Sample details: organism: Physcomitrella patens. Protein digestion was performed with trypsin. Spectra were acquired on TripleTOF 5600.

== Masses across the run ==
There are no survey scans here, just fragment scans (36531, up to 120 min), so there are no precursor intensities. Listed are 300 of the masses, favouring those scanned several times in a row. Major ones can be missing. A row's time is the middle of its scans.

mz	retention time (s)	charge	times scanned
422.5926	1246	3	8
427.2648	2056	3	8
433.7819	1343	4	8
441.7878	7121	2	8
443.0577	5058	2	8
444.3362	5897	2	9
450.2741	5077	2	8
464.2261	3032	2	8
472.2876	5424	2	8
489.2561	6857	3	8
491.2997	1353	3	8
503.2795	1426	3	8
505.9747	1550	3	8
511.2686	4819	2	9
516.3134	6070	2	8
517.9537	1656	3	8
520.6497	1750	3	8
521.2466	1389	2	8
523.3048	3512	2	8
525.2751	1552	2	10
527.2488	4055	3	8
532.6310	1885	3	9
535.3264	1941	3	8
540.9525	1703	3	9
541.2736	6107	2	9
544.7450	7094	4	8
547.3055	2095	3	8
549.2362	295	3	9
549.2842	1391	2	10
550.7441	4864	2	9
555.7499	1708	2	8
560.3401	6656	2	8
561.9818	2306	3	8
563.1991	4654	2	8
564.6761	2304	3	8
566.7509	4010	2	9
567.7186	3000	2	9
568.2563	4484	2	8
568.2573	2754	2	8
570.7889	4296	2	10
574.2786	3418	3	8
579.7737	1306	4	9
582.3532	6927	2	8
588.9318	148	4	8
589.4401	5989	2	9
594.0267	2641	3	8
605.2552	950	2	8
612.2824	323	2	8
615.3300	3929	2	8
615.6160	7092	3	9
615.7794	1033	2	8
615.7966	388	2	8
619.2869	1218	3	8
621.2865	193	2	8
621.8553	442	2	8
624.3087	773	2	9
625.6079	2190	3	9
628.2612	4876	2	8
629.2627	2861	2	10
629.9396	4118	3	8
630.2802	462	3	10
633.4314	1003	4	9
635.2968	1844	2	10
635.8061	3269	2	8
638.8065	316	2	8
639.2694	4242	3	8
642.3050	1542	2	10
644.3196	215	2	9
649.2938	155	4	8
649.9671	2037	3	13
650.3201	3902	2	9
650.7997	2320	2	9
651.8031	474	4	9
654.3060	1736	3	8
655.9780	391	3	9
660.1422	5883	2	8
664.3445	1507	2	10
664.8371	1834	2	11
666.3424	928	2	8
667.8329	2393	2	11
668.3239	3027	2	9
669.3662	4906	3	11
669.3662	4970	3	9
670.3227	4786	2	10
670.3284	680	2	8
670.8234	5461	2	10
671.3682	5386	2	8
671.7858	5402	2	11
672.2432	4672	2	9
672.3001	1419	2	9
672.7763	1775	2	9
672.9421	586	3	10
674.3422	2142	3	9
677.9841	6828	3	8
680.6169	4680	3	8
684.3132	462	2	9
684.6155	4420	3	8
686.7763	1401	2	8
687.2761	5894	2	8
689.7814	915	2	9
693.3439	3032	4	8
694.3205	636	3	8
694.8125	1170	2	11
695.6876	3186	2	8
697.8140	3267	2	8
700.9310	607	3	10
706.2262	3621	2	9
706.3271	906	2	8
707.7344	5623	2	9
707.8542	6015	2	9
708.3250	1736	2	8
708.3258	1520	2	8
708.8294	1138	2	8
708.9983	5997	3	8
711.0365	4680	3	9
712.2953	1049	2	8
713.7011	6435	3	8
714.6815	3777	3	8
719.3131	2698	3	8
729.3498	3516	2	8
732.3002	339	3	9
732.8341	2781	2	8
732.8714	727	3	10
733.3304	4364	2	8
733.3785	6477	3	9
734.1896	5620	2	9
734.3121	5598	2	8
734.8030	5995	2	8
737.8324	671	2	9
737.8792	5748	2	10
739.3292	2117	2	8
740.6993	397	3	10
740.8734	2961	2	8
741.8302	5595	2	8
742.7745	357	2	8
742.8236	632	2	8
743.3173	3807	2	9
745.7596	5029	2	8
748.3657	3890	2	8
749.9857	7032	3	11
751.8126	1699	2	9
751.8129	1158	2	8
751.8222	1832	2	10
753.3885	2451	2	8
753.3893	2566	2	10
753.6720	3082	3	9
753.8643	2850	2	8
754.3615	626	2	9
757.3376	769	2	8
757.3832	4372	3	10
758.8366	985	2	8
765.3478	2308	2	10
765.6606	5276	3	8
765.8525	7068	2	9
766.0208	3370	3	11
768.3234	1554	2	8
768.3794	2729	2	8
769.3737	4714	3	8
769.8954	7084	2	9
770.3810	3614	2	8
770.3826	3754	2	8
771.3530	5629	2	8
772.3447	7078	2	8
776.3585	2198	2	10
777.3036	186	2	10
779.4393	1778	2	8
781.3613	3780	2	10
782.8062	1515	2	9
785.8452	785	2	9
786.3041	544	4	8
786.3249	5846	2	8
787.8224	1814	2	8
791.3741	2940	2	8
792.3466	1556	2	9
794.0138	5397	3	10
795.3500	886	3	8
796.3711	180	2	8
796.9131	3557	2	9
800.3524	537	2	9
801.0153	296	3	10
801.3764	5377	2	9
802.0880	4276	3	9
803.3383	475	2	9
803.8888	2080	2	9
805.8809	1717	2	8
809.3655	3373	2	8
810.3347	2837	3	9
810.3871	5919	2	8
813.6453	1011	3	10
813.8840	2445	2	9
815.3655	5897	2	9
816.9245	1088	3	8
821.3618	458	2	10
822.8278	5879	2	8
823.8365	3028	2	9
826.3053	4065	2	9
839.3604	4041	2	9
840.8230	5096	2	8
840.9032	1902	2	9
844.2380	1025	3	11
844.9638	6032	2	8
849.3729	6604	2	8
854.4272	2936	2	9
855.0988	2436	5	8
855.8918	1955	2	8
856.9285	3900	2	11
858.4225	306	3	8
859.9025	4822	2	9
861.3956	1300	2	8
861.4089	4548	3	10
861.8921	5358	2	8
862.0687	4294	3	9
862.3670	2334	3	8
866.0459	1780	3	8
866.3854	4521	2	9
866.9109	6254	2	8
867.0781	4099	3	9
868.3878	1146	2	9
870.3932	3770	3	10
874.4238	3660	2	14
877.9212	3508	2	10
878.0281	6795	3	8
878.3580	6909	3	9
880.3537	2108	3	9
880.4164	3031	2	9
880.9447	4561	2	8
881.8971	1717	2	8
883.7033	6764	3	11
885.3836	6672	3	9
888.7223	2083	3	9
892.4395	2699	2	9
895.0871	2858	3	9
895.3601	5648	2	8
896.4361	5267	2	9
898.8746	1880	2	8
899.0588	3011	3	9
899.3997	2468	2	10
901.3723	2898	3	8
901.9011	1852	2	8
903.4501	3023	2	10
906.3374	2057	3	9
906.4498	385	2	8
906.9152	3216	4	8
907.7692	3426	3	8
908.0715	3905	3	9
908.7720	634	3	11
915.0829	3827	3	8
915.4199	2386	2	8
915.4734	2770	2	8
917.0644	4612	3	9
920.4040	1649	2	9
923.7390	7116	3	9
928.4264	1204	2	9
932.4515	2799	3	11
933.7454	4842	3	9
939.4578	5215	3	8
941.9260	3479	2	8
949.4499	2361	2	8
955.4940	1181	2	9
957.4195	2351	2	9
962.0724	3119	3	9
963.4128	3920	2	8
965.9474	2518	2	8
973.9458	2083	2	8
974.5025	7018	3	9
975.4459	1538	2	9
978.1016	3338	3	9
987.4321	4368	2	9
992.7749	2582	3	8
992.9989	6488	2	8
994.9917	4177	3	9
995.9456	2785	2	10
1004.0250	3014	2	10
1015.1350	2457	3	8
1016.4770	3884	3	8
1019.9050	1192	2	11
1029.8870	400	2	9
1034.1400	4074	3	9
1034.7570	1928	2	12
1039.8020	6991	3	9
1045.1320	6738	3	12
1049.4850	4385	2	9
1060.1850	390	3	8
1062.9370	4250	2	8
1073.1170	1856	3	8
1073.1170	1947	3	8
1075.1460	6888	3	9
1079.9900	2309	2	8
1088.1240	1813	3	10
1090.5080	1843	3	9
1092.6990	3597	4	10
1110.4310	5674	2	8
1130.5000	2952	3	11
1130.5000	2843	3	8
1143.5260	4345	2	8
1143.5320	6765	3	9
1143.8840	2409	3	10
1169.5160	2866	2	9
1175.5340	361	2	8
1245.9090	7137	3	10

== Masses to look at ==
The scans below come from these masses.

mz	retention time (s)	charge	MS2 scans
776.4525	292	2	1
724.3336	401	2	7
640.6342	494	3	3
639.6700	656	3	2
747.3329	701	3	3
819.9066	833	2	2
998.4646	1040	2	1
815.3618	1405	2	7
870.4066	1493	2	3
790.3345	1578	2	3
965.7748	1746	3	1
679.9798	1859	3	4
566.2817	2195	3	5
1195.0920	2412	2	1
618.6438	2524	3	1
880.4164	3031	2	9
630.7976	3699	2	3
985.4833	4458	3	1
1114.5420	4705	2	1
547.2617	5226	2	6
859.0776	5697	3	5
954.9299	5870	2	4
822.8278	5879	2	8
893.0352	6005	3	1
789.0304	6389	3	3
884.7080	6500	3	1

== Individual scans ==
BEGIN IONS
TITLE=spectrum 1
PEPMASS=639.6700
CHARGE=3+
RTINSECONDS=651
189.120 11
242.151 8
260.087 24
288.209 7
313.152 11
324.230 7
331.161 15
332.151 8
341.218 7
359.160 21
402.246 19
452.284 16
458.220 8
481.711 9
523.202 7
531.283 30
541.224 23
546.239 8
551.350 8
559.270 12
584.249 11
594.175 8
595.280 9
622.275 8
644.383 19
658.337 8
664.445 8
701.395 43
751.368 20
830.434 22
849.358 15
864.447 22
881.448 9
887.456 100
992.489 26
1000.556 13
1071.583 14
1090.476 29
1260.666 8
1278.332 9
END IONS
Sequence: DSGVVTVSTAIGEGLENLR (confident)
Peak assignments:
288.209 → y2 +LR
402.246 → y3 +N
531.283 → y4 +E
644.383 → y5 +L
701.395 → y6 +G
830.434 → y7 +E
887.456 → y8 +G
1000.556 → y9 +I
1071.583 → y10 +A
260.087 → b3 +DSG
359.160 → b4 +V
458.220 → b5 +V
559.270 → b6 +T
658.337 → b7 +V
331.161 → a4
242.151 → internal AIG

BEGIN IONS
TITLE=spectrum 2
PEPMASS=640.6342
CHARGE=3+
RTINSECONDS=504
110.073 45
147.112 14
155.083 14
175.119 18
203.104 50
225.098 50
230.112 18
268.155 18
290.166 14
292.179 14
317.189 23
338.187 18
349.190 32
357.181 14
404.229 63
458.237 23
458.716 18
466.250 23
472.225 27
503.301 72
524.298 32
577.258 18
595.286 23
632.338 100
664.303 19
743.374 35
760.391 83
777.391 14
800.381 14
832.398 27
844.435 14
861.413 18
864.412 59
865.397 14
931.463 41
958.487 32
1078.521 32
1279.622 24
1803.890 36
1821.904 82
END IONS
Sequence: HSLQESLS[Phospho]PTQEVSAAR (likely); alternatively HSLQES[Phospho]LSPTQEVSAAR (unlikely)
The doubt is over which residue is modified.
Peak assignments (first sequence):
175.119 → y1 +R
317.189 → y3 +AA
404.229 → y4 +S
503.301 → y5 +V
632.338 → y6 +E
760.391 → y7 +Q
958.487 → y9 +PT
225.098 → b2 +HS
338.187 → b3 +L
595.286 → b5 +QE
743.374 → y7-NH3
664.303 → b6-H2O
777.391 → b7-H2O
864.412 → b8-H3PO4
230.112 → internal TQ
110.073 → H immonium

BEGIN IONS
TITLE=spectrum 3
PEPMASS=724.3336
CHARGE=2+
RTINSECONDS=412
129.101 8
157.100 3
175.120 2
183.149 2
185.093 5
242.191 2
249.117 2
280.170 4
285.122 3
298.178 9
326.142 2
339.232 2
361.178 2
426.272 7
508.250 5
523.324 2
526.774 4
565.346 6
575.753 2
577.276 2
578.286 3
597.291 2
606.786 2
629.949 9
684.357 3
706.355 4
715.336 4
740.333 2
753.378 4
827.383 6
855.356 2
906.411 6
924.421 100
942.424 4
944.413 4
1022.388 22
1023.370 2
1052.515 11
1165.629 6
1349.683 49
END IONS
Sequence: SPIKPSYS[Phospho]FGER (probable); alternatively SPIKPS[Phospho]YSFGER (unlikely)
The doubt is over which residue is modified.
Peak assignments (first sequence):
175.120 → y1 +R
361.178 → y3 +GE
508.250 → y4 +F
1022.388 → y8
575.753 → y9^2 +K
185.093 → b2 +SP
298.178 → b3 +I
426.272 → b4 +K
523.324 → b5 +P
577.276 → y5-H3PO4
740.333 → y6-H3PO4
827.383 → y7-H3PO4
924.421 → y8-H3PO4
1052.515 → y9-H3PO4
280.170 → b3-H2O
157.100 → a2
715.336 → p-H2O^2

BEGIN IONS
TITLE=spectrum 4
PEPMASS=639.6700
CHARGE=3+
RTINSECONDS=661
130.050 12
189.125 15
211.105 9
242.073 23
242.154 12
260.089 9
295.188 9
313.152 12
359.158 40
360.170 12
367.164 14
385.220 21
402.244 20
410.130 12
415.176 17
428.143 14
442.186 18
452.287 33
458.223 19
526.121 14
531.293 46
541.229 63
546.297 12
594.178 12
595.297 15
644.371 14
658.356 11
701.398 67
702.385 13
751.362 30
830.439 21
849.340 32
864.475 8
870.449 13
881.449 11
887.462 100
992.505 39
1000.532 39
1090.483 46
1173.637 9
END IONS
Same precursor as scan 1 and at about the same time. The peaks in common include scan 1's b4, b5, y3, y4, y5, y6, y7 and y8.
Sequence: DSGVVTVSTAIGEGLENLR (confident)
Peak assignments:
402.244 → y3 +NLR
531.293 → y4 +E
644.371 → y5 +L
701.398 → y6 +G
830.439 → y7 +E
887.462 → y8 +G
1000.532 → y9 +I
260.089 → b3 +DSG
359.158 → b4 +V
458.223 → b5 +V
385.220 → y3-NH3
870.449 → y8-NH3
242.073 → b3-H2O

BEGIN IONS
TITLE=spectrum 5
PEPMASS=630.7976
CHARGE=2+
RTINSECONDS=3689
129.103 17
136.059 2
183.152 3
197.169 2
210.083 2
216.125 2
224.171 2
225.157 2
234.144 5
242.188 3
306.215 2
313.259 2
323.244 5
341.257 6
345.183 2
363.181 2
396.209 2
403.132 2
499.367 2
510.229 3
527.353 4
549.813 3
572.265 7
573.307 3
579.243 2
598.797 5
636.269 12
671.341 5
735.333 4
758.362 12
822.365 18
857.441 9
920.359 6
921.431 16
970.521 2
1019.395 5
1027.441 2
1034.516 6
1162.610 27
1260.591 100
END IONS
Sequence: KLVSVGS[Phospho]M[Oxidation]ESK (confident)
Peak assignments:
234.144 → y2 +SK
363.181 → y3 +E
510.229 → y4 +M[Oxidation]
920.359 → y8
1019.395 → y9 +V
242.188 → b2 +KL
341.257 → b3 +V
527.353 → b5 +SV
1027.441 → b9
129.103 → y1-H2O
345.183 → y3-H2O
579.243 → y5-H3PO4
636.269 → y6-H3PO4
735.333 → y7-H3PO4
822.365 → y8-H3PO4
921.431 → y9-H3PO4
1034.516 → y10-H3PO4
225.157 → b2-NH3
323.244 → b3-H2O
313.259 → a3
598.797 → p-CH4SO^2
1260.591 → p

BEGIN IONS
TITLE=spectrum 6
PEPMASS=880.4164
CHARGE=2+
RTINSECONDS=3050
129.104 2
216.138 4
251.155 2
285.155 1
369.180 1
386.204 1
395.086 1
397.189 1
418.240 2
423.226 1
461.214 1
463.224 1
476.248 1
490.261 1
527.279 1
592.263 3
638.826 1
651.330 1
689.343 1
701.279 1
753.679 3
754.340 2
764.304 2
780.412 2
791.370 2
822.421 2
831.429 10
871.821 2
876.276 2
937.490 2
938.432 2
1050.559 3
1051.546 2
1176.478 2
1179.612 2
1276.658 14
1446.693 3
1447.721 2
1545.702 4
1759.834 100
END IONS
Sequence: SKST[Phospho]PELQSLGETFR (unlikely); alternatively SKS[Phospho]TPELQSLGETFR (unlikely); alternatively S[Phospho]KSTPELQSLGETFR (unlikely)
The doubt is over which residue is modified.
Peak assignments (first sequence):
937.490 → y8
1050.559 → y9 +L
1179.612 → y10 +E
1276.658 → y11 +P
638.826 → y11^2
216.138 → b2 +SK
592.263 → y5-NH3
1446.693 → y13-H3PO4
285.155 → b3-H2O
386.204 → b4-H3PO4
527.279 → b10-H3PO4^2
831.429 → p-H3PO4^2
1759.834 → p

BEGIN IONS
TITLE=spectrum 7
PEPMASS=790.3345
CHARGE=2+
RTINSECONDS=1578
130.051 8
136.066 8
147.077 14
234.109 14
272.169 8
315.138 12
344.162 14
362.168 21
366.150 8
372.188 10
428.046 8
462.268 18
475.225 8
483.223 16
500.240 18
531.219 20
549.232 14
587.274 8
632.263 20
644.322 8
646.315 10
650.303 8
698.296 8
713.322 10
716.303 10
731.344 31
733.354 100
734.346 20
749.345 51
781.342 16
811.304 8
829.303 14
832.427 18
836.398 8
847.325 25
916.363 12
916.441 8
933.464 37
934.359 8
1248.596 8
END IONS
Sequence: SASS[Phospho]SFTVSGNLQSQ (possible); alternatively SASSS[Phospho]FTVSGNLQSQ (unlikely); alternatively SAS[Phospho]SSFTVSGNLQSQ (unlikely); alternatively S[Phospho]ASSSFTVSGNLQSQ (unlikely)
The doubt is over which residue is modified.
Peak assignments (first sequence):
147.077 → y1 +Q
234.109 → y2 +S
362.168 → y3 +Q
646.315 → y6 +GNL
733.354 → y7 +S
933.464 → y9 +TV
847.325 → b8
934.359 → b9 +S
130.051 → y1-NH3
916.441 → y9-NH3
549.232 → b6-H3PO4
749.345 → b8-H3PO4
1248.596 → b13-H3PO4
372.188 → internal SGNL

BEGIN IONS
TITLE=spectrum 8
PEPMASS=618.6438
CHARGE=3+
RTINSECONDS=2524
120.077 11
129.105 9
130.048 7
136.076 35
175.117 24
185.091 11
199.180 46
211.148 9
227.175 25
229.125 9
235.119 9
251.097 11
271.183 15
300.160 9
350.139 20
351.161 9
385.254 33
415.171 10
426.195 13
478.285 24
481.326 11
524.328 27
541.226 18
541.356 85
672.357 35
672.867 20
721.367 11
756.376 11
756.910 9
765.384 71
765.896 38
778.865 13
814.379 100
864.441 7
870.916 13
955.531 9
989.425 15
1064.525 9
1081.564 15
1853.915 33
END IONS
Sequence: IIADYVGS[Phospho]PTTDPLRR (probable)
Peak assignments:
175.117 → y1 +R
541.356 → y4 +PLR
271.183 → y4^2
955.531 → y8
778.865 → y13^2
814.379 → y14^2 +A
870.916 → y15^2 +I
227.175 → b2 +II
524.328 → y4-NH3
1081.564 → y10-H3PO4
672.357 → y12-H3PO4^2
765.384 → y14-H3PO4^2
199.180 → a2
1853.915 → p
136.076 → Y immonium

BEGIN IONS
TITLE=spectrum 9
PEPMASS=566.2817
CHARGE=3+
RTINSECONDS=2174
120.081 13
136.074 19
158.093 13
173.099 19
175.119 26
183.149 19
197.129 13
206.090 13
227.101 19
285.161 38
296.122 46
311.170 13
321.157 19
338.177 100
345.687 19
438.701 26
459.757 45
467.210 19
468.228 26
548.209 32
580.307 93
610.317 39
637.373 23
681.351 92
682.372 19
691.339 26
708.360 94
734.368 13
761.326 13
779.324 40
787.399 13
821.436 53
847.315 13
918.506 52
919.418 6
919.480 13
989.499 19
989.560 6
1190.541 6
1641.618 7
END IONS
Sequence: SKS[Phospho]PEVAPLQLEYR (likely); alternatively S[Phospho]KSPEVAPLQLEYR (unlikely)
The doubt is over which residue is modified.
Peak assignments (first sequence):
175.119 → y1 +R
338.177 → y2 +Y
580.307 → y4 +LE
708.360 → y5 +Q
821.436 → y6 +L
918.506 → y7 +P
459.757 → y7^2
989.560 → y8 +A
779.324 → b7
438.701 → b8^2 +P
158.093 → y1-NH3
321.157 → y2-NH3
691.339 → y5-NH3
345.687 → y5-H2O^2
610.317 → b6-H3PO4
681.351 → b7-H3PO4
761.326 → b7-H2O
227.101 → internal PE
136.074 → Y immonium

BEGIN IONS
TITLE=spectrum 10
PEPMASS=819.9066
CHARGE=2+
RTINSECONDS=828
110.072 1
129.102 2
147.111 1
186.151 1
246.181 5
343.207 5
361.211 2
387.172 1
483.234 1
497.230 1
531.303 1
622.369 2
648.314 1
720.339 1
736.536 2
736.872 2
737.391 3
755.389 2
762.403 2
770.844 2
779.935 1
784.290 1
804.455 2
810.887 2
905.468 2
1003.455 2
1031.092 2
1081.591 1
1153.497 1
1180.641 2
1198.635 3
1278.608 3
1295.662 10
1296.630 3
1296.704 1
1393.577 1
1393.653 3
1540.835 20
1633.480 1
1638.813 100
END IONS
Sequence: VSRPS[Phospho]LDSVSAVDVK (probable)
Peak assignments:
147.111 → y1 +K
246.181 → y2 +V
361.211 → y3 +D
531.303 → y5 +AV
804.455 → y8 +SVS
1296.630 → y12
343.207 → b3 +VSR
720.339 → b6 +PS[Phospho]L
1278.608 → b12
1393.653 → b13 +D
129.102 → y1-H2O
1198.635 → y12-H3PO4
622.369 → b6-H3PO4
737.391 → b7-H3PO4
1003.455 → b9-H2O
1180.641 → b12-H3PO4
1295.662 → b13-H3PO4
810.887 → p-H2O^2
1638.813 → p

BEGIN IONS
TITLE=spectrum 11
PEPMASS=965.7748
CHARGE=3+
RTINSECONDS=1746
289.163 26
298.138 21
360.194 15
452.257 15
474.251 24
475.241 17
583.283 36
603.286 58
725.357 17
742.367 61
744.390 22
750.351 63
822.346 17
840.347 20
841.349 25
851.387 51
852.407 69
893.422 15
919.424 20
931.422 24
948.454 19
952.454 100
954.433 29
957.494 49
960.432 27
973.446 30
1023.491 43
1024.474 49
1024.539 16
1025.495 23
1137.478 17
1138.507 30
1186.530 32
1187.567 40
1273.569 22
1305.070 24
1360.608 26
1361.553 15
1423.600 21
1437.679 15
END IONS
Sequence: TSIGS[Phospho]QSVPAELGDLSSYATTFENANR (unlikely); alternatively TS[Phospho]IGSQSVPAELGDLSSYATTFENANR (unlikely); alternatively T[Phospho]SIGSQSVPAELGDLSSYATTFENANR (unlikely); alternatively TSIGSQS[Phospho]VPAELGDLSSYATTFENANR (unlikely)
The doubt is over which residue is modified.
Peak assignments (first sequence):
289.163 → y2 +NR
360.194 → y3 +A
474.251 → y4 +N
603.286 → y5 +E
750.351 → y6 +F
851.387 → y7 +T
952.454 → y8 +T
1023.491 → y9 +A
1186.530 → y10 +Y
1273.569 → y11 +S
1360.608 → y12 +S
840.347 → b8
1137.478 → b11 +PAE
742.367 → b8-H3PO4
822.346 → b8-H2O
298.138 → internal PAE

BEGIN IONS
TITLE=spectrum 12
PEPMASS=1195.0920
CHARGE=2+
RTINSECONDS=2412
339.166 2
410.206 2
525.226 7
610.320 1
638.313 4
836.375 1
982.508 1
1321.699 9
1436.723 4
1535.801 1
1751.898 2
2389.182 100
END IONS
Sequence: [Gln->pyro-Glu]-QLNADISEVDPEIVDIIEHEK (probable)
Peak assignments:
982.508 → y8
1321.699 → y11 +PEI
1436.723 → y12 +D
1535.801 → y13 +V
1751.898 → y15 +SE
339.166 → b3 +[Gln->pyro-Glu]-QLN
410.206 → b4 +A
525.226 → b5 +D
638.313 → b6 +I
836.375 → b8-H2O
610.320 → a6
2389.182 → p

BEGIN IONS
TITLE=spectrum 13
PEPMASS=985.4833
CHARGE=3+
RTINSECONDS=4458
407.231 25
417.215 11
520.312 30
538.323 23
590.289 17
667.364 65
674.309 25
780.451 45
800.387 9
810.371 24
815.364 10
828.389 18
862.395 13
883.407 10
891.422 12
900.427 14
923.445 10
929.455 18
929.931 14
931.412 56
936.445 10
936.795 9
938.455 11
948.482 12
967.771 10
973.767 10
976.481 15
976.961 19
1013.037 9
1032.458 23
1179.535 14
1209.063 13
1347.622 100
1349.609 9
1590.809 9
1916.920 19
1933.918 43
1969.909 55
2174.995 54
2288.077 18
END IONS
Sequence: [Gln->pyro-Glu]-QLISLELPAGWDTSLPAFTPEDAGDATR (probable)
Peak assignments:
590.289 → y6
931.412 → y9 +PED
1032.458 → y10 +T
1179.535 → y11 +F
1347.622 → y13 +PA
674.309 → y13^2
2174.995 → y21
2288.077 → y22 +L
1209.063 → y23^2 +E
538.323 → b5
667.364 → b6 +E
780.451 → b7 +L
407.231 → b4-H2O
520.312 → b5-H2O
1590.809 → b15-NH3
417.215 → internal PAFT

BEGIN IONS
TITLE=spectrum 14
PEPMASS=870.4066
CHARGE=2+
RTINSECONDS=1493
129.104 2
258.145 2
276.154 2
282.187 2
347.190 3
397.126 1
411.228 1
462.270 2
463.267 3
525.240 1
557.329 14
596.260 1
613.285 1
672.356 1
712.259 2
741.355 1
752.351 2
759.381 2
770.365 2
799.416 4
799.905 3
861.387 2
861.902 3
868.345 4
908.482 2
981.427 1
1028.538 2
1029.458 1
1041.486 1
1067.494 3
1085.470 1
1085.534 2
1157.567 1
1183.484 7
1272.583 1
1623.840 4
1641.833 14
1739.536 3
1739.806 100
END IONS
Sequence: KATS[Phospho]DEGVLSDPLAEK (possible); alternatively KAT[Phospho]SDEGVLSDPLAEK (unlikely)
The doubt is over which residue is modified.
Peak assignments (first sequence):
276.154 → y2 +EK
347.190 → y3 +A
557.329 → y5 +PL
672.356 → y6 +D
759.381 → y7 +S
712.259 → b6
868.345 → b8 +GV
981.427 → b9 +L
1183.484 → b11 +SD
258.145 → y2-H2O
770.365 → b8-H3PO4
861.902 → p-NH3^2
1739.806 → p

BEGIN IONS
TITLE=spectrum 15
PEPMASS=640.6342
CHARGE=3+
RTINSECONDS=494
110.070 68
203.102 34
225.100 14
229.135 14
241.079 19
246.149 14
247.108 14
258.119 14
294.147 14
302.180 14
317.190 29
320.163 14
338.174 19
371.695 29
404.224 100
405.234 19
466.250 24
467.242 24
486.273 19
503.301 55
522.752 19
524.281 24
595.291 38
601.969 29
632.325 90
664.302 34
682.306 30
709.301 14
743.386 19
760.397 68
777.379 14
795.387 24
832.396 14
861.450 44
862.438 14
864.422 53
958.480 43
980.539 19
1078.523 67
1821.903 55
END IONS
Sequence: HSLQESLS[Phospho]PTQEVSAAR (confident)
Peak assignments:
317.190 → y3 +AAR
404.224 → y4 +S
503.301 → y5 +V
632.325 → y6 +E
760.397 → y7 +Q
861.450 → y8 +T
958.480 → y9 +P
225.100 → b2 +HS
466.250 → b4 +LQ
595.291 → b5 +E
682.306 → b6 +S
795.387 → b7 +L
709.301 → b12^2
486.273 → y5-NH3
371.695 → y7-H2O^2
664.302 → b6-H2O
777.379 → b7-H2O
864.422 → b8-H3PO4
110.070 → H immonium

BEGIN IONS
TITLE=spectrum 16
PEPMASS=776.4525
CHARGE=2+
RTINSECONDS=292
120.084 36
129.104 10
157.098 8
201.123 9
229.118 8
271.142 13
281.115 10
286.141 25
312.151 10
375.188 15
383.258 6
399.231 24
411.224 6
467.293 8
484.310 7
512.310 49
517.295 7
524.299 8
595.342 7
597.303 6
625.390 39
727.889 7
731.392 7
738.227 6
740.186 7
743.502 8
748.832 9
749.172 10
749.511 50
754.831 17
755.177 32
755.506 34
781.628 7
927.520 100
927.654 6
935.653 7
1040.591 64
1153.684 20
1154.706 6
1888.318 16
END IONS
Sequence: GVELILPVDVIAADK (confident)
Peak assignments:
517.295 → y5
731.392 → y7 +DV
927.520 → y9 +PV
1040.591 → y10 +L
1153.684 → y11 +I
157.098 → b2 +GV
286.141 → b3 +E
399.231 → b4 +L
512.310 → b5 +I
625.390 → b6 +L
129.104 → a2
201.123 → internal VE-CO
229.118 → internal VE
411.224 → internal PVDV
595.342 → internal PVDVIA

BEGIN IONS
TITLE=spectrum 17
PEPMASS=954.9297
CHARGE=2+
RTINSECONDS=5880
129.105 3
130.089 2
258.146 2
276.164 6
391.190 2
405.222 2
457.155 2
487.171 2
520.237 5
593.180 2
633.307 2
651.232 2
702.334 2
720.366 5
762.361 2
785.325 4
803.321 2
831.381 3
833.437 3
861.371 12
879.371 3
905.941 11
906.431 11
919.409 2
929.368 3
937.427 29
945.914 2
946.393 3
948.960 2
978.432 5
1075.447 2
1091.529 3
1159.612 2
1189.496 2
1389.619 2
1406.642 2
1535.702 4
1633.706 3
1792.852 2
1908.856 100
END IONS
Sequence: FKEDSLLFS[Phospho]ELEDEK (confident)
Peak assignments:
633.307 → y5
762.361 → y6 +E
929.368 → y7 +S[Phospho]
1189.496 → y9 +LF
520.237 → b4
720.366 → b6 +SL
833.437 → b7 +L
1389.619 → b11
1633.706 → b13 +ED
258.146 → y2-H2O
831.381 → y7-H3PO4
978.432 → y8-H3PO4
1091.529 → y9-H3PO4
1406.642 → y12-H3PO4
702.334 → b6-H2O
1535.702 → b13-H3PO4
905.941 → p-H3PO4^2
945.914 → p-H2O^2
1908.856 → p

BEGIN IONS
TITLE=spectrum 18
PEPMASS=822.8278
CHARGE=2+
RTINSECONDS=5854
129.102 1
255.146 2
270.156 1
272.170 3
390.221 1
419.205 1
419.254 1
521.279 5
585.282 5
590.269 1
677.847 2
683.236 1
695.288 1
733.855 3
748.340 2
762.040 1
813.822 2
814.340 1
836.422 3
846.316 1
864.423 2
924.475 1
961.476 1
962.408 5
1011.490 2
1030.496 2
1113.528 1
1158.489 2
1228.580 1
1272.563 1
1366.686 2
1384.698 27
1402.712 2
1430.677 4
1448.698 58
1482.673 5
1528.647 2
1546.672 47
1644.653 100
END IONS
Sequence: S[Phospho]LSSSTRYPS[Phospho]M[Oxidation]PR (possible); alternatively SLS[Phospho]SSTRYPS[Phospho]M[Oxidation]PR (unlikely); alternatively SLSS[Phospho]STRYPS[Phospho]M[Oxidation]PR (unlikely); alternatively SLSSS[Phospho]TRYPS[Phospho]M[Oxidation]PR (unlikely)
The doubt is over which residue is modified.
Peak assignments (first sequence):
272.170 → y2 +PR
419.205 → y3 +M[Oxidation]
846.316 → y6 +YPS[Phospho]
962.408 → b8
255.146 → y2-NH3
585.282 → y5-H3PO4
748.340 → y6-H3PO4
864.423 → b8-H3PO4
961.476 → b9-H3PO4
813.822 → p-H2O^2
1644.653 → p

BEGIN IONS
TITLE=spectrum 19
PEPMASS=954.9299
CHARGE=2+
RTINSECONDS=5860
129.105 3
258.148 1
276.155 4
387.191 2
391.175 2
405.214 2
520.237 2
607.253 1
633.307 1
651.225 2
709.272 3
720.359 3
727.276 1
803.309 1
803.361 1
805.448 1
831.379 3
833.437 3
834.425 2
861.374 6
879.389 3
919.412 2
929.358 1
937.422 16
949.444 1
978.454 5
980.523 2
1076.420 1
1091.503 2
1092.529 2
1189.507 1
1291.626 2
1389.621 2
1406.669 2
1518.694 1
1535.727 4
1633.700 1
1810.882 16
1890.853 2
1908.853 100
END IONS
The same precursor as scan 17 and at about the same time. The peaks in common include scan 17's b4, b6, b7, b11, b13, y5, y7 and y9.
Sequence: FKEDSLLFS[Phospho]ELEDEK (confident)
Peak assignments:
276.155 → y2 +EK
391.175 → y3 +D
633.307 → y5 +LE
929.358 → y7 +S[Phospho]E
1076.420 → y8 +F
1189.507 → y9 +L
405.214 → b3 +FKE
520.237 → b4 +D
720.359 → b6 +SL
833.437 → b7 +L
980.523 → b8 +F
1389.621 → b11 +S[Phospho]EL
1518.694 → b12 +E
1633.700 → b13 +D
258.148 → y2-H2O
831.379 → y7-H3PO4
978.454 → y8-H3PO4
1291.626 → y11-H3PO4
1406.669 → y12-H3PO4
1535.727 → b13-H3PO4
805.448 → a7
1908.853 → p

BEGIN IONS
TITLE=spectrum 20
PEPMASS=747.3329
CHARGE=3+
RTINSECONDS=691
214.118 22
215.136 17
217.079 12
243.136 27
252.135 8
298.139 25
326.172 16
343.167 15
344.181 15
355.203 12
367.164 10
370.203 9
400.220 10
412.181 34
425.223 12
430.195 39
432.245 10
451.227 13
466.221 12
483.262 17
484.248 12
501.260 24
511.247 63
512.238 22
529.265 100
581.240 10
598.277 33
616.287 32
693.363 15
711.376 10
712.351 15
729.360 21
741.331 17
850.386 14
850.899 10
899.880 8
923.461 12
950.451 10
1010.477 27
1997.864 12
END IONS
Sequence: LETVDSGTM[Oxidation]S[Phospho]ISTENKFER (possible); alternatively LETVDS[Phospho]GTM[Oxidation]SISTENKFER (unlikely); alternatively LETVDSGT[Phospho]M[Oxidation]SISTENKFER (unlikely)
The doubt is over which residue is modified.
Peak assignments (first sequence):
451.227 → y3 +FER
693.363 → y5 +NK
923.461 → y7 +TE
1010.477 → y8 +S
1997.864 → y17
243.136 → b2 +LE
344.181 → b3 +T
850.386 → y15-H3PO4^2
950.451 → y17-H3PO4^2
326.172 → b3-H2O
215.136 → a2
741.331 → p-H2O^3

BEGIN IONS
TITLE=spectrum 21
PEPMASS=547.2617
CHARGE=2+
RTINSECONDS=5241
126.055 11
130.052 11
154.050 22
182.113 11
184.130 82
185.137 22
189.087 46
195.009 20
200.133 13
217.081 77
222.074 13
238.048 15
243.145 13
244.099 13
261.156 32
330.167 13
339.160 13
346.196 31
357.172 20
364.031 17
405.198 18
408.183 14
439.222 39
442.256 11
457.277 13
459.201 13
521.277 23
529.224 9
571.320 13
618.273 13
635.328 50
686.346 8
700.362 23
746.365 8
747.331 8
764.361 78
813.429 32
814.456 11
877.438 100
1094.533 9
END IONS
Sequence: SELENLM[Oxidation]NK (confident)
Peak assignments:
261.156 → y2 +NK
408.183 → y3 +M[Oxidation]
521.277 → y4 +L
635.328 → y5 +N
764.361 → y6 +E
877.438 → y7 +L
439.222 → y7^2
217.081 → b2 +SE
330.167 → b3 +L
459.201 → b4 +E
686.346 → b6 +NL
243.145 → y2-H2O
457.277 → y4-CH4SO
571.320 → y5-CH4SO
700.362 → y6-CH4SO
747.331 → y6-NH3
189.087 → a2

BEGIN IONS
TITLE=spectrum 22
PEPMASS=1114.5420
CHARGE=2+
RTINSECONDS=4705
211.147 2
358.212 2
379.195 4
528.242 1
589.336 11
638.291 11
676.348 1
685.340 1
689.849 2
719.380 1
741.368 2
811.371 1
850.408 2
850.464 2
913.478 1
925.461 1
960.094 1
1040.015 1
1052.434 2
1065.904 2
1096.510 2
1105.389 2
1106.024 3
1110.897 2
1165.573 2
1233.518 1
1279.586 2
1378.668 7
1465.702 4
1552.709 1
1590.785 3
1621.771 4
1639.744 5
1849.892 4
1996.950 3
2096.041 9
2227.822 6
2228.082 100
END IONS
Sequence: NSDHALPTTDINVSSSPIFVN (probable)
Peak assignments:
379.195 → y3 +FVN
589.336 → y5 +PI
1590.785 → y15
638.291 → b6
1279.586 → b12
1378.668 → b13 +V
1465.702 → b14 +S
1552.709 → b15 +S
1639.744 → b16 +S
1849.892 → b18 +PI
925.461 → b18^2
1996.950 → b19 +F
2096.041 → b20 +V
1621.771 → b16-H2O
811.371 → b16-H2O^2
1040.015 → b20-NH3^2
1106.024 → p-NH3^2
2228.082 → p
358.212 → internal PIF

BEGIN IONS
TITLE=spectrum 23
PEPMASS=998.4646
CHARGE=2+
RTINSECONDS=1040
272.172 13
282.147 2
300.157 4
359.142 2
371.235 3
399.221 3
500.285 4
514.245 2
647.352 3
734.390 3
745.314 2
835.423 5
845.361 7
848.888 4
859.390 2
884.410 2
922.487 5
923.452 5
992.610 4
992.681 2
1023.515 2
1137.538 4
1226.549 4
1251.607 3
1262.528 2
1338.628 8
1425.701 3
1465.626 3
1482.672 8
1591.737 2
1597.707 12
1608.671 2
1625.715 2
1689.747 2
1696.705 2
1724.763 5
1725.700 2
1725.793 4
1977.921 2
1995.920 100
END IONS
Sequence: EVAVDGSSNNTSTSFEVPR (confident)
Peak assignments:
272.172 → y2 +PR
371.235 → y3 +V
500.285 → y4 +E
647.352 → y5 +F
734.390 → y6 +S
835.423 → y7 +T
1023.515 → y9 +TS
1137.538 → y10 +N
1251.607 → y11 +N
1338.628 → y12 +S
1482.672 → y14 +GS
1597.707 → y15 +D
848.888 → y16^2 +V
884.410 → y17^2 +A
300.157 → b3 +EVA
399.221 → b4 +V
514.245 → b5 +D
859.390 → b9
1262.528 → b13
1625.715 → b16 +SFE
1724.763 → b17 +V
282.147 → b3-H2O
1608.671 → b16-NH3
1995.920 → p

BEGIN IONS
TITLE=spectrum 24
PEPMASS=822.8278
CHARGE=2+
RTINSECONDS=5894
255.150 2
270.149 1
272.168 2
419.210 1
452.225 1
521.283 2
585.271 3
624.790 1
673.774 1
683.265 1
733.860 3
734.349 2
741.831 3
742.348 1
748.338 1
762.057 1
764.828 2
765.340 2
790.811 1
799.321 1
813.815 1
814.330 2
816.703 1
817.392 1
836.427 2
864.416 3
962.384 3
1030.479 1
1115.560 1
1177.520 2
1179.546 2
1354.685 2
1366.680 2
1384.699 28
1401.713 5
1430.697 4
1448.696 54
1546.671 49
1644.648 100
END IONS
Sequence: SLS[Phospho]SSTRYPS[Phospho]M[Oxidation]PR (likely); alternatively S[Phospho]LSSSTRYPS[Phospho]M[Oxidation]PR (unlikely); alternatively SLSS[Phospho]STRYPS[Phospho]M[Oxidation]PR (unlikely); alternatively SLSSS[Phospho]TRYPS[Phospho]M[Oxidation]PR (unlikely)
The doubt is over which residue is modified.
Peak assignments (first sequence):
272.168 → y2 +PR
799.321 → b7
962.384 → b8 +Y
585.271 → y5-H3PO4
748.338 → y6-H3PO4
1179.546 → y10-H3PO4
673.774 → y11-H3PO4^2
864.416 → b8-H3PO4
813.815 → p-H2O^2

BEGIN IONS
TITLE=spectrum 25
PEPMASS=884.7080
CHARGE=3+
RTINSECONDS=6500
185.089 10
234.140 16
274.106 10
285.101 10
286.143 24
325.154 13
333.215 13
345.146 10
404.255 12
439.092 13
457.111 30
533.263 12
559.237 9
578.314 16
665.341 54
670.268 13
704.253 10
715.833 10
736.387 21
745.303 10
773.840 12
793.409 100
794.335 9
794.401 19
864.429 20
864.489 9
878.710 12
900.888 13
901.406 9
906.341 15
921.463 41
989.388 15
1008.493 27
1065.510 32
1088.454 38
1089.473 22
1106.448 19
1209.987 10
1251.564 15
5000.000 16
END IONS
Sequence: [Acetyl]-AATGDTEM[Oxidation]ATVGS[Phospho]AGEGSGAGASSSAVSK (likely); alternatively [Acetyl]-AATGDTEM[Oxidation]AT[Phospho]VGSAGEGSGAGASSSAVSK (unlikely)
The doubt is over which residue is modified.
Peak assignments (first sequence):
333.215 → y3 +VSK
404.255 → y4 +A
578.314 → y6 +SS
665.341 → y7 +S
736.387 → y8 +A
793.409 → y9 +G
864.429 → y10 +A
921.463 → y11 +G
1008.493 → y12 +S
1065.510 → y13 +G
533.263 → y13^2
1251.564 → y15 +GE
745.303 → y17^2 +S[Phospho]A
185.089 → b2 +[Acetyl]-AA
286.143 → b3 +T
559.237 → b6 +GDT
906.341 → b9 +EM[Oxidation]A
1106.448 → b11 +TV
900.888 → y21-NH3^2
325.154 → b4-H2O
670.268 → b7-H2O
989.388 → b10-H2O
1088.454 → b11-H2O
878.710 → p-H2O^3

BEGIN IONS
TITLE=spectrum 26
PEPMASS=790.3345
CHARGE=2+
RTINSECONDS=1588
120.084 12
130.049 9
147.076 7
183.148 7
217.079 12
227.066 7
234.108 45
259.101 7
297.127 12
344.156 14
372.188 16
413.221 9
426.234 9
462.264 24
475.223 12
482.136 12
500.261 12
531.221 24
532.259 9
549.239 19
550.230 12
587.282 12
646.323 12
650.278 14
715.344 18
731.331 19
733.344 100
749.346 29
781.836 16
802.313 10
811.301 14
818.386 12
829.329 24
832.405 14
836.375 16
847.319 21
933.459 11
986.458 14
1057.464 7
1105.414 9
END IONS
Sequence: SASS[Phospho]SFTVSGNLQSQ (unlikely); alternatively SASSS[Phospho]FTVSGNLQSQ (unlikely); alternatively S[Phospho]ASSSFTVSGNLQSQ (unlikely); alternatively SAS[Phospho]SSFTVSGNLQSQ (unlikely)
The doubt is over which residue is modified.
Peak assignments (first sequence):
147.076 → y1 +Q
234.108 → y2 +S
733.344 → y7
832.405 → y8 +V
933.459 → y9 +T
847.319 → b8
1105.414 → b11 +SGN
130.049 → y1-NH3
217.079 → y2-NH3
344.156 → y3-H2O
650.278 → b7-H3PO4
749.346 → b8-H3PO4
836.375 → b9-H3PO4
259.101 → internal SGN
372.188 → internal SGNL

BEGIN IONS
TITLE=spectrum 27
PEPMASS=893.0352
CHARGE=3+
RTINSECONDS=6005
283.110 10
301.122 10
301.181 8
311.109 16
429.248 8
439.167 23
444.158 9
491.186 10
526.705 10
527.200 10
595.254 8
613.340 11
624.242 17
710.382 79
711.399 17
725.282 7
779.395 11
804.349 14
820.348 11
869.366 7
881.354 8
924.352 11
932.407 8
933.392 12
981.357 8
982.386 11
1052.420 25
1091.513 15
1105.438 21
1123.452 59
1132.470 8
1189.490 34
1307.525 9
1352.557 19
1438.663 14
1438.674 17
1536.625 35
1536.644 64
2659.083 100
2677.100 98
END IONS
Sequence: M[Oxidation]YQGGAGGGEGAAPSYGGTDS[Phospho]PPSGAGPK (probable)
Peak assignments:
429.248 → y5
613.340 → y7 +PS
710.382 → y8 +P
311.109 → b2 +M[Oxidation]Y
439.167 → b3 +Q
624.242 → b6 +GGA
924.352 → b10
981.357 → b11 +G
1052.420 → b12 +A
1123.452 → b13 +A
1307.525 → b15 +PS
779.395 → y9-H3PO4
1132.470 → y12-H2O
1189.490 → y13-H2O
595.254 → y13-H2O^2
1352.557 → y14-H2O
1536.644 → y16-H2O
804.349 → y17-H2O^2
933.392 → y20-NH3^2
1105.438 → b13-H2O
283.110 → a2
2677.100 → p

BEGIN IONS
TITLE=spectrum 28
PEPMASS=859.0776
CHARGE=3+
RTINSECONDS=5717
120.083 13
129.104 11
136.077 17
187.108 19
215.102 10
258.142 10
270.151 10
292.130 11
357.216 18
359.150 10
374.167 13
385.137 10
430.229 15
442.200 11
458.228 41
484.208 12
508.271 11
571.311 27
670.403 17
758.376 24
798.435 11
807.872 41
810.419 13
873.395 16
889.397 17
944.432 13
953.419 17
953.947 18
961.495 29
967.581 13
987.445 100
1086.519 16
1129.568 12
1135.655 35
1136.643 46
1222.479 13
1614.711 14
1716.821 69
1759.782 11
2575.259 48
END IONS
Sequence: DVSGVLVQYPATDGSVNDYSDFVK (confident)
Peak assignments:
508.271 → y4
758.376 → y6 +YS
873.395 → y7 +D
987.445 → y8 +N
1086.519 → y9 +V
1614.711 → y15
807.872 → y15^2
889.397 → y16^2 +Y
953.419 → y17^2 +Q
215.102 → b2 +DV
359.150 → b4 +SG
458.228 → b5 +V
571.311 → b6 +L
798.435 → b8 +VQ
961.495 → b9 +Y
1129.568 → b11 +PA
1759.782 → y16-H2O
944.432 → y17-H2O^2
187.108 → a2
430.229 → a5
292.130 → internal QY
120.083 → F immonium
136.077 → Y immonium

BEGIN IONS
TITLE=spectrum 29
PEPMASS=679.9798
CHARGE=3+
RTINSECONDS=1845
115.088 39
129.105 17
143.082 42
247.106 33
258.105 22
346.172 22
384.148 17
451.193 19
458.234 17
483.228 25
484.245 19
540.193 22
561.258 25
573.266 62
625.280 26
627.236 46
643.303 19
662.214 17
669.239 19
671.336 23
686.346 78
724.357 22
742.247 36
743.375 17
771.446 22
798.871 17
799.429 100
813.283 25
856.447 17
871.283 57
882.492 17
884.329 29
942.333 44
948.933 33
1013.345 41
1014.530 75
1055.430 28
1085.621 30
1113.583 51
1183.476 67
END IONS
Sequence: AADGQTVVIGLAADSGC[Glutathione]GK (unlikely)
Peak assignments:
669.239 → y4
871.283 → y6 +DS
942.333 → y7 +A
1183.476 → y10 +GLA
143.082 → b2 +AA
258.105 → b3 +D
643.303 → b7
724.357 → b8-H2O
115.088 → a2

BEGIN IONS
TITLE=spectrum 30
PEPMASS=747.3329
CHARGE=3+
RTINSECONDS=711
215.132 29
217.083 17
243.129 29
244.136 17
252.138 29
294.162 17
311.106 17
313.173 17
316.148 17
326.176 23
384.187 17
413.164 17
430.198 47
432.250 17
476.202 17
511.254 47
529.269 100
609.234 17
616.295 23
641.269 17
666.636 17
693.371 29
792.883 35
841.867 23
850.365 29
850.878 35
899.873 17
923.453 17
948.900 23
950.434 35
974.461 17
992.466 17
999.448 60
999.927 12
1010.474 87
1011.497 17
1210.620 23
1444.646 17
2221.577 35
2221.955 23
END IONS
Sequence: LETVDS[Phospho]GTM[Oxidation]SISTENKFER (possible); alternatively LETVDSGT[Phospho]M[Oxidation]SISTENKFER (unlikely); alternatively LETVDSGTM[Oxidation]S[Phospho]ISTENKFER (unlikely)
The doubt is over which residue is modified.
Peak assignments (first sequence):
693.371 → y5
923.453 → y7 +TE
1010.474 → y8 +S
1210.620 → y10 +SI
841.867 → y14^2
948.900 → y16^2 +VD
999.448 → y17^2 +T
243.129 → b2 +LE
992.466 → y8-H2O
792.883 → y14-H3PO4^2
950.434 → y17-H3PO4^2
326.176 → b3-H2O
316.148 → internal TVD

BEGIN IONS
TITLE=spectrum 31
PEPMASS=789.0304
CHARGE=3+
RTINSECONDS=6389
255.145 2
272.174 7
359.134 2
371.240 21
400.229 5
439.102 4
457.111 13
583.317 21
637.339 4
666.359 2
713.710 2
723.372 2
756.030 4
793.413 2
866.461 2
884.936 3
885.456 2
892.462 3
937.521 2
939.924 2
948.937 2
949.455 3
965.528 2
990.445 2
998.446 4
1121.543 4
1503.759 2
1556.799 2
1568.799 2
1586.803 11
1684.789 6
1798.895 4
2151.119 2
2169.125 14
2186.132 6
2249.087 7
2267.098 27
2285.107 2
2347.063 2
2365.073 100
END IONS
Sequence: unassigned

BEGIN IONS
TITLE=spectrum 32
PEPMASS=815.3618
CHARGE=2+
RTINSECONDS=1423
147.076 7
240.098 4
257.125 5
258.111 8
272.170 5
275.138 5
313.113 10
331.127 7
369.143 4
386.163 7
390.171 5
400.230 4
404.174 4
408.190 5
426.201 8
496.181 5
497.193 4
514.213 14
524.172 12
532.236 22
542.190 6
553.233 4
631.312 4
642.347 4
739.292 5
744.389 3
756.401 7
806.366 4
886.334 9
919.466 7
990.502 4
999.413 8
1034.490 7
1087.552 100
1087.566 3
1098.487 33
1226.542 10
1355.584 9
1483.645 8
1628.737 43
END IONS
Sequence: S[Phospho]SSSIPAYNLEQPR isolated at M+1 (possible); alternatively SSS[Phospho]SIPAYNLEQPR isolated at M+1 (unlikely); alternatively SS[Phospho]SSIPAYNLEQPR isolated at M+1 (unlikely); alternatively SSSS[Phospho]IPAYNLEQPR isolated at M+1 (unlikely)
The doubt is over which residue is modified.
Peak assignments (first sequence):
272.170 → y2 +PR
400.230 → y3 +Q
642.347 → y5 +LE
756.401 → y6 +N
919.466 → y7 +Y
990.502 → y8 +A
1087.552 → y9 +P
542.190 → b5
331.127 → b4-H3PO4
524.172 → b5-H2O
806.366 → p-NH3^2
1628.737 → p

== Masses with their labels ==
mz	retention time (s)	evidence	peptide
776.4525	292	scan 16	GVELILPVDVIAADK
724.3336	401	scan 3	SPIKPSYS[Phospho]FGER (site uncertain)
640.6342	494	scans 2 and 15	HSLQESLS[Phospho]PTQEVSAAR
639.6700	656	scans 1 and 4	DSGVVTVSTAIGEGLENLR
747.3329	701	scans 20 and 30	LETVDS[Phospho]GTM[Oxidation]SISTENKFER (site uncertain)
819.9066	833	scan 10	VSRPS[Phospho]LDSVSAVDVK
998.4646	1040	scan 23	EVAVDGSSNNTSTSFEVPR
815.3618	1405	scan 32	S[Phospho]SSSIPAYNLEQPR isolated at M+1 (site uncertain)
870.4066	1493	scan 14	KATS[Phospho]DEGVLSDPLAEK (site uncertain)
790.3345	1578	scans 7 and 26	SASS[Phospho]SFTVSGNLQSQ (site uncertain)
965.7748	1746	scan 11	TSIGS[Phospho]QSVPAELGDLSSYATTFENANR (site uncertain)
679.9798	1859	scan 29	AADGQTVVIGLAADSGC[Glutathione]GK (only a guess)
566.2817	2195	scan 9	SKS[Phospho]PEVAPLQLEYR (site uncertain)
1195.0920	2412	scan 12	[Gln->pyro-Glu]-QLNADISEVDPEIVDIIEHEK
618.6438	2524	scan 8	IIADYVGS[Phospho]PTTDPLRR
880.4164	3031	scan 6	SKST[Phospho]PELQSLGETFR (site uncertain)
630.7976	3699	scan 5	KLVSVGS[Phospho]M[Oxidation]ESK
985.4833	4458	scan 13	[Gln->pyro-Glu]-QLISLELPAGWDTSLPAFTPEDAGDATR
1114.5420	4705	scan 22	NSDHALPTTDINVSSSPIFVN
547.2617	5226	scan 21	SELENLM[Oxidation]NK
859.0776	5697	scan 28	DVSGVLVQYPATDGSVNDYSDFVK
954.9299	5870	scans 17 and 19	FKEDSLLFS[Phospho]ELEDEK
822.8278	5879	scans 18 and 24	SLS[Phospho]SSTRYPS[Phospho]M[Oxidation]PR (site uncertain)
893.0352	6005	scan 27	M[Oxidation]YQGGAGGGEGAAPSYGGTDS[Phospho]PPSGAGPK
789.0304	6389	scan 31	unlabelled
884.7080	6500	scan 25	[Acetyl]-AATGDTEM[Oxidation]ATVGS[Phospho]AGEGSGAGASSSAVSK (site uncertain)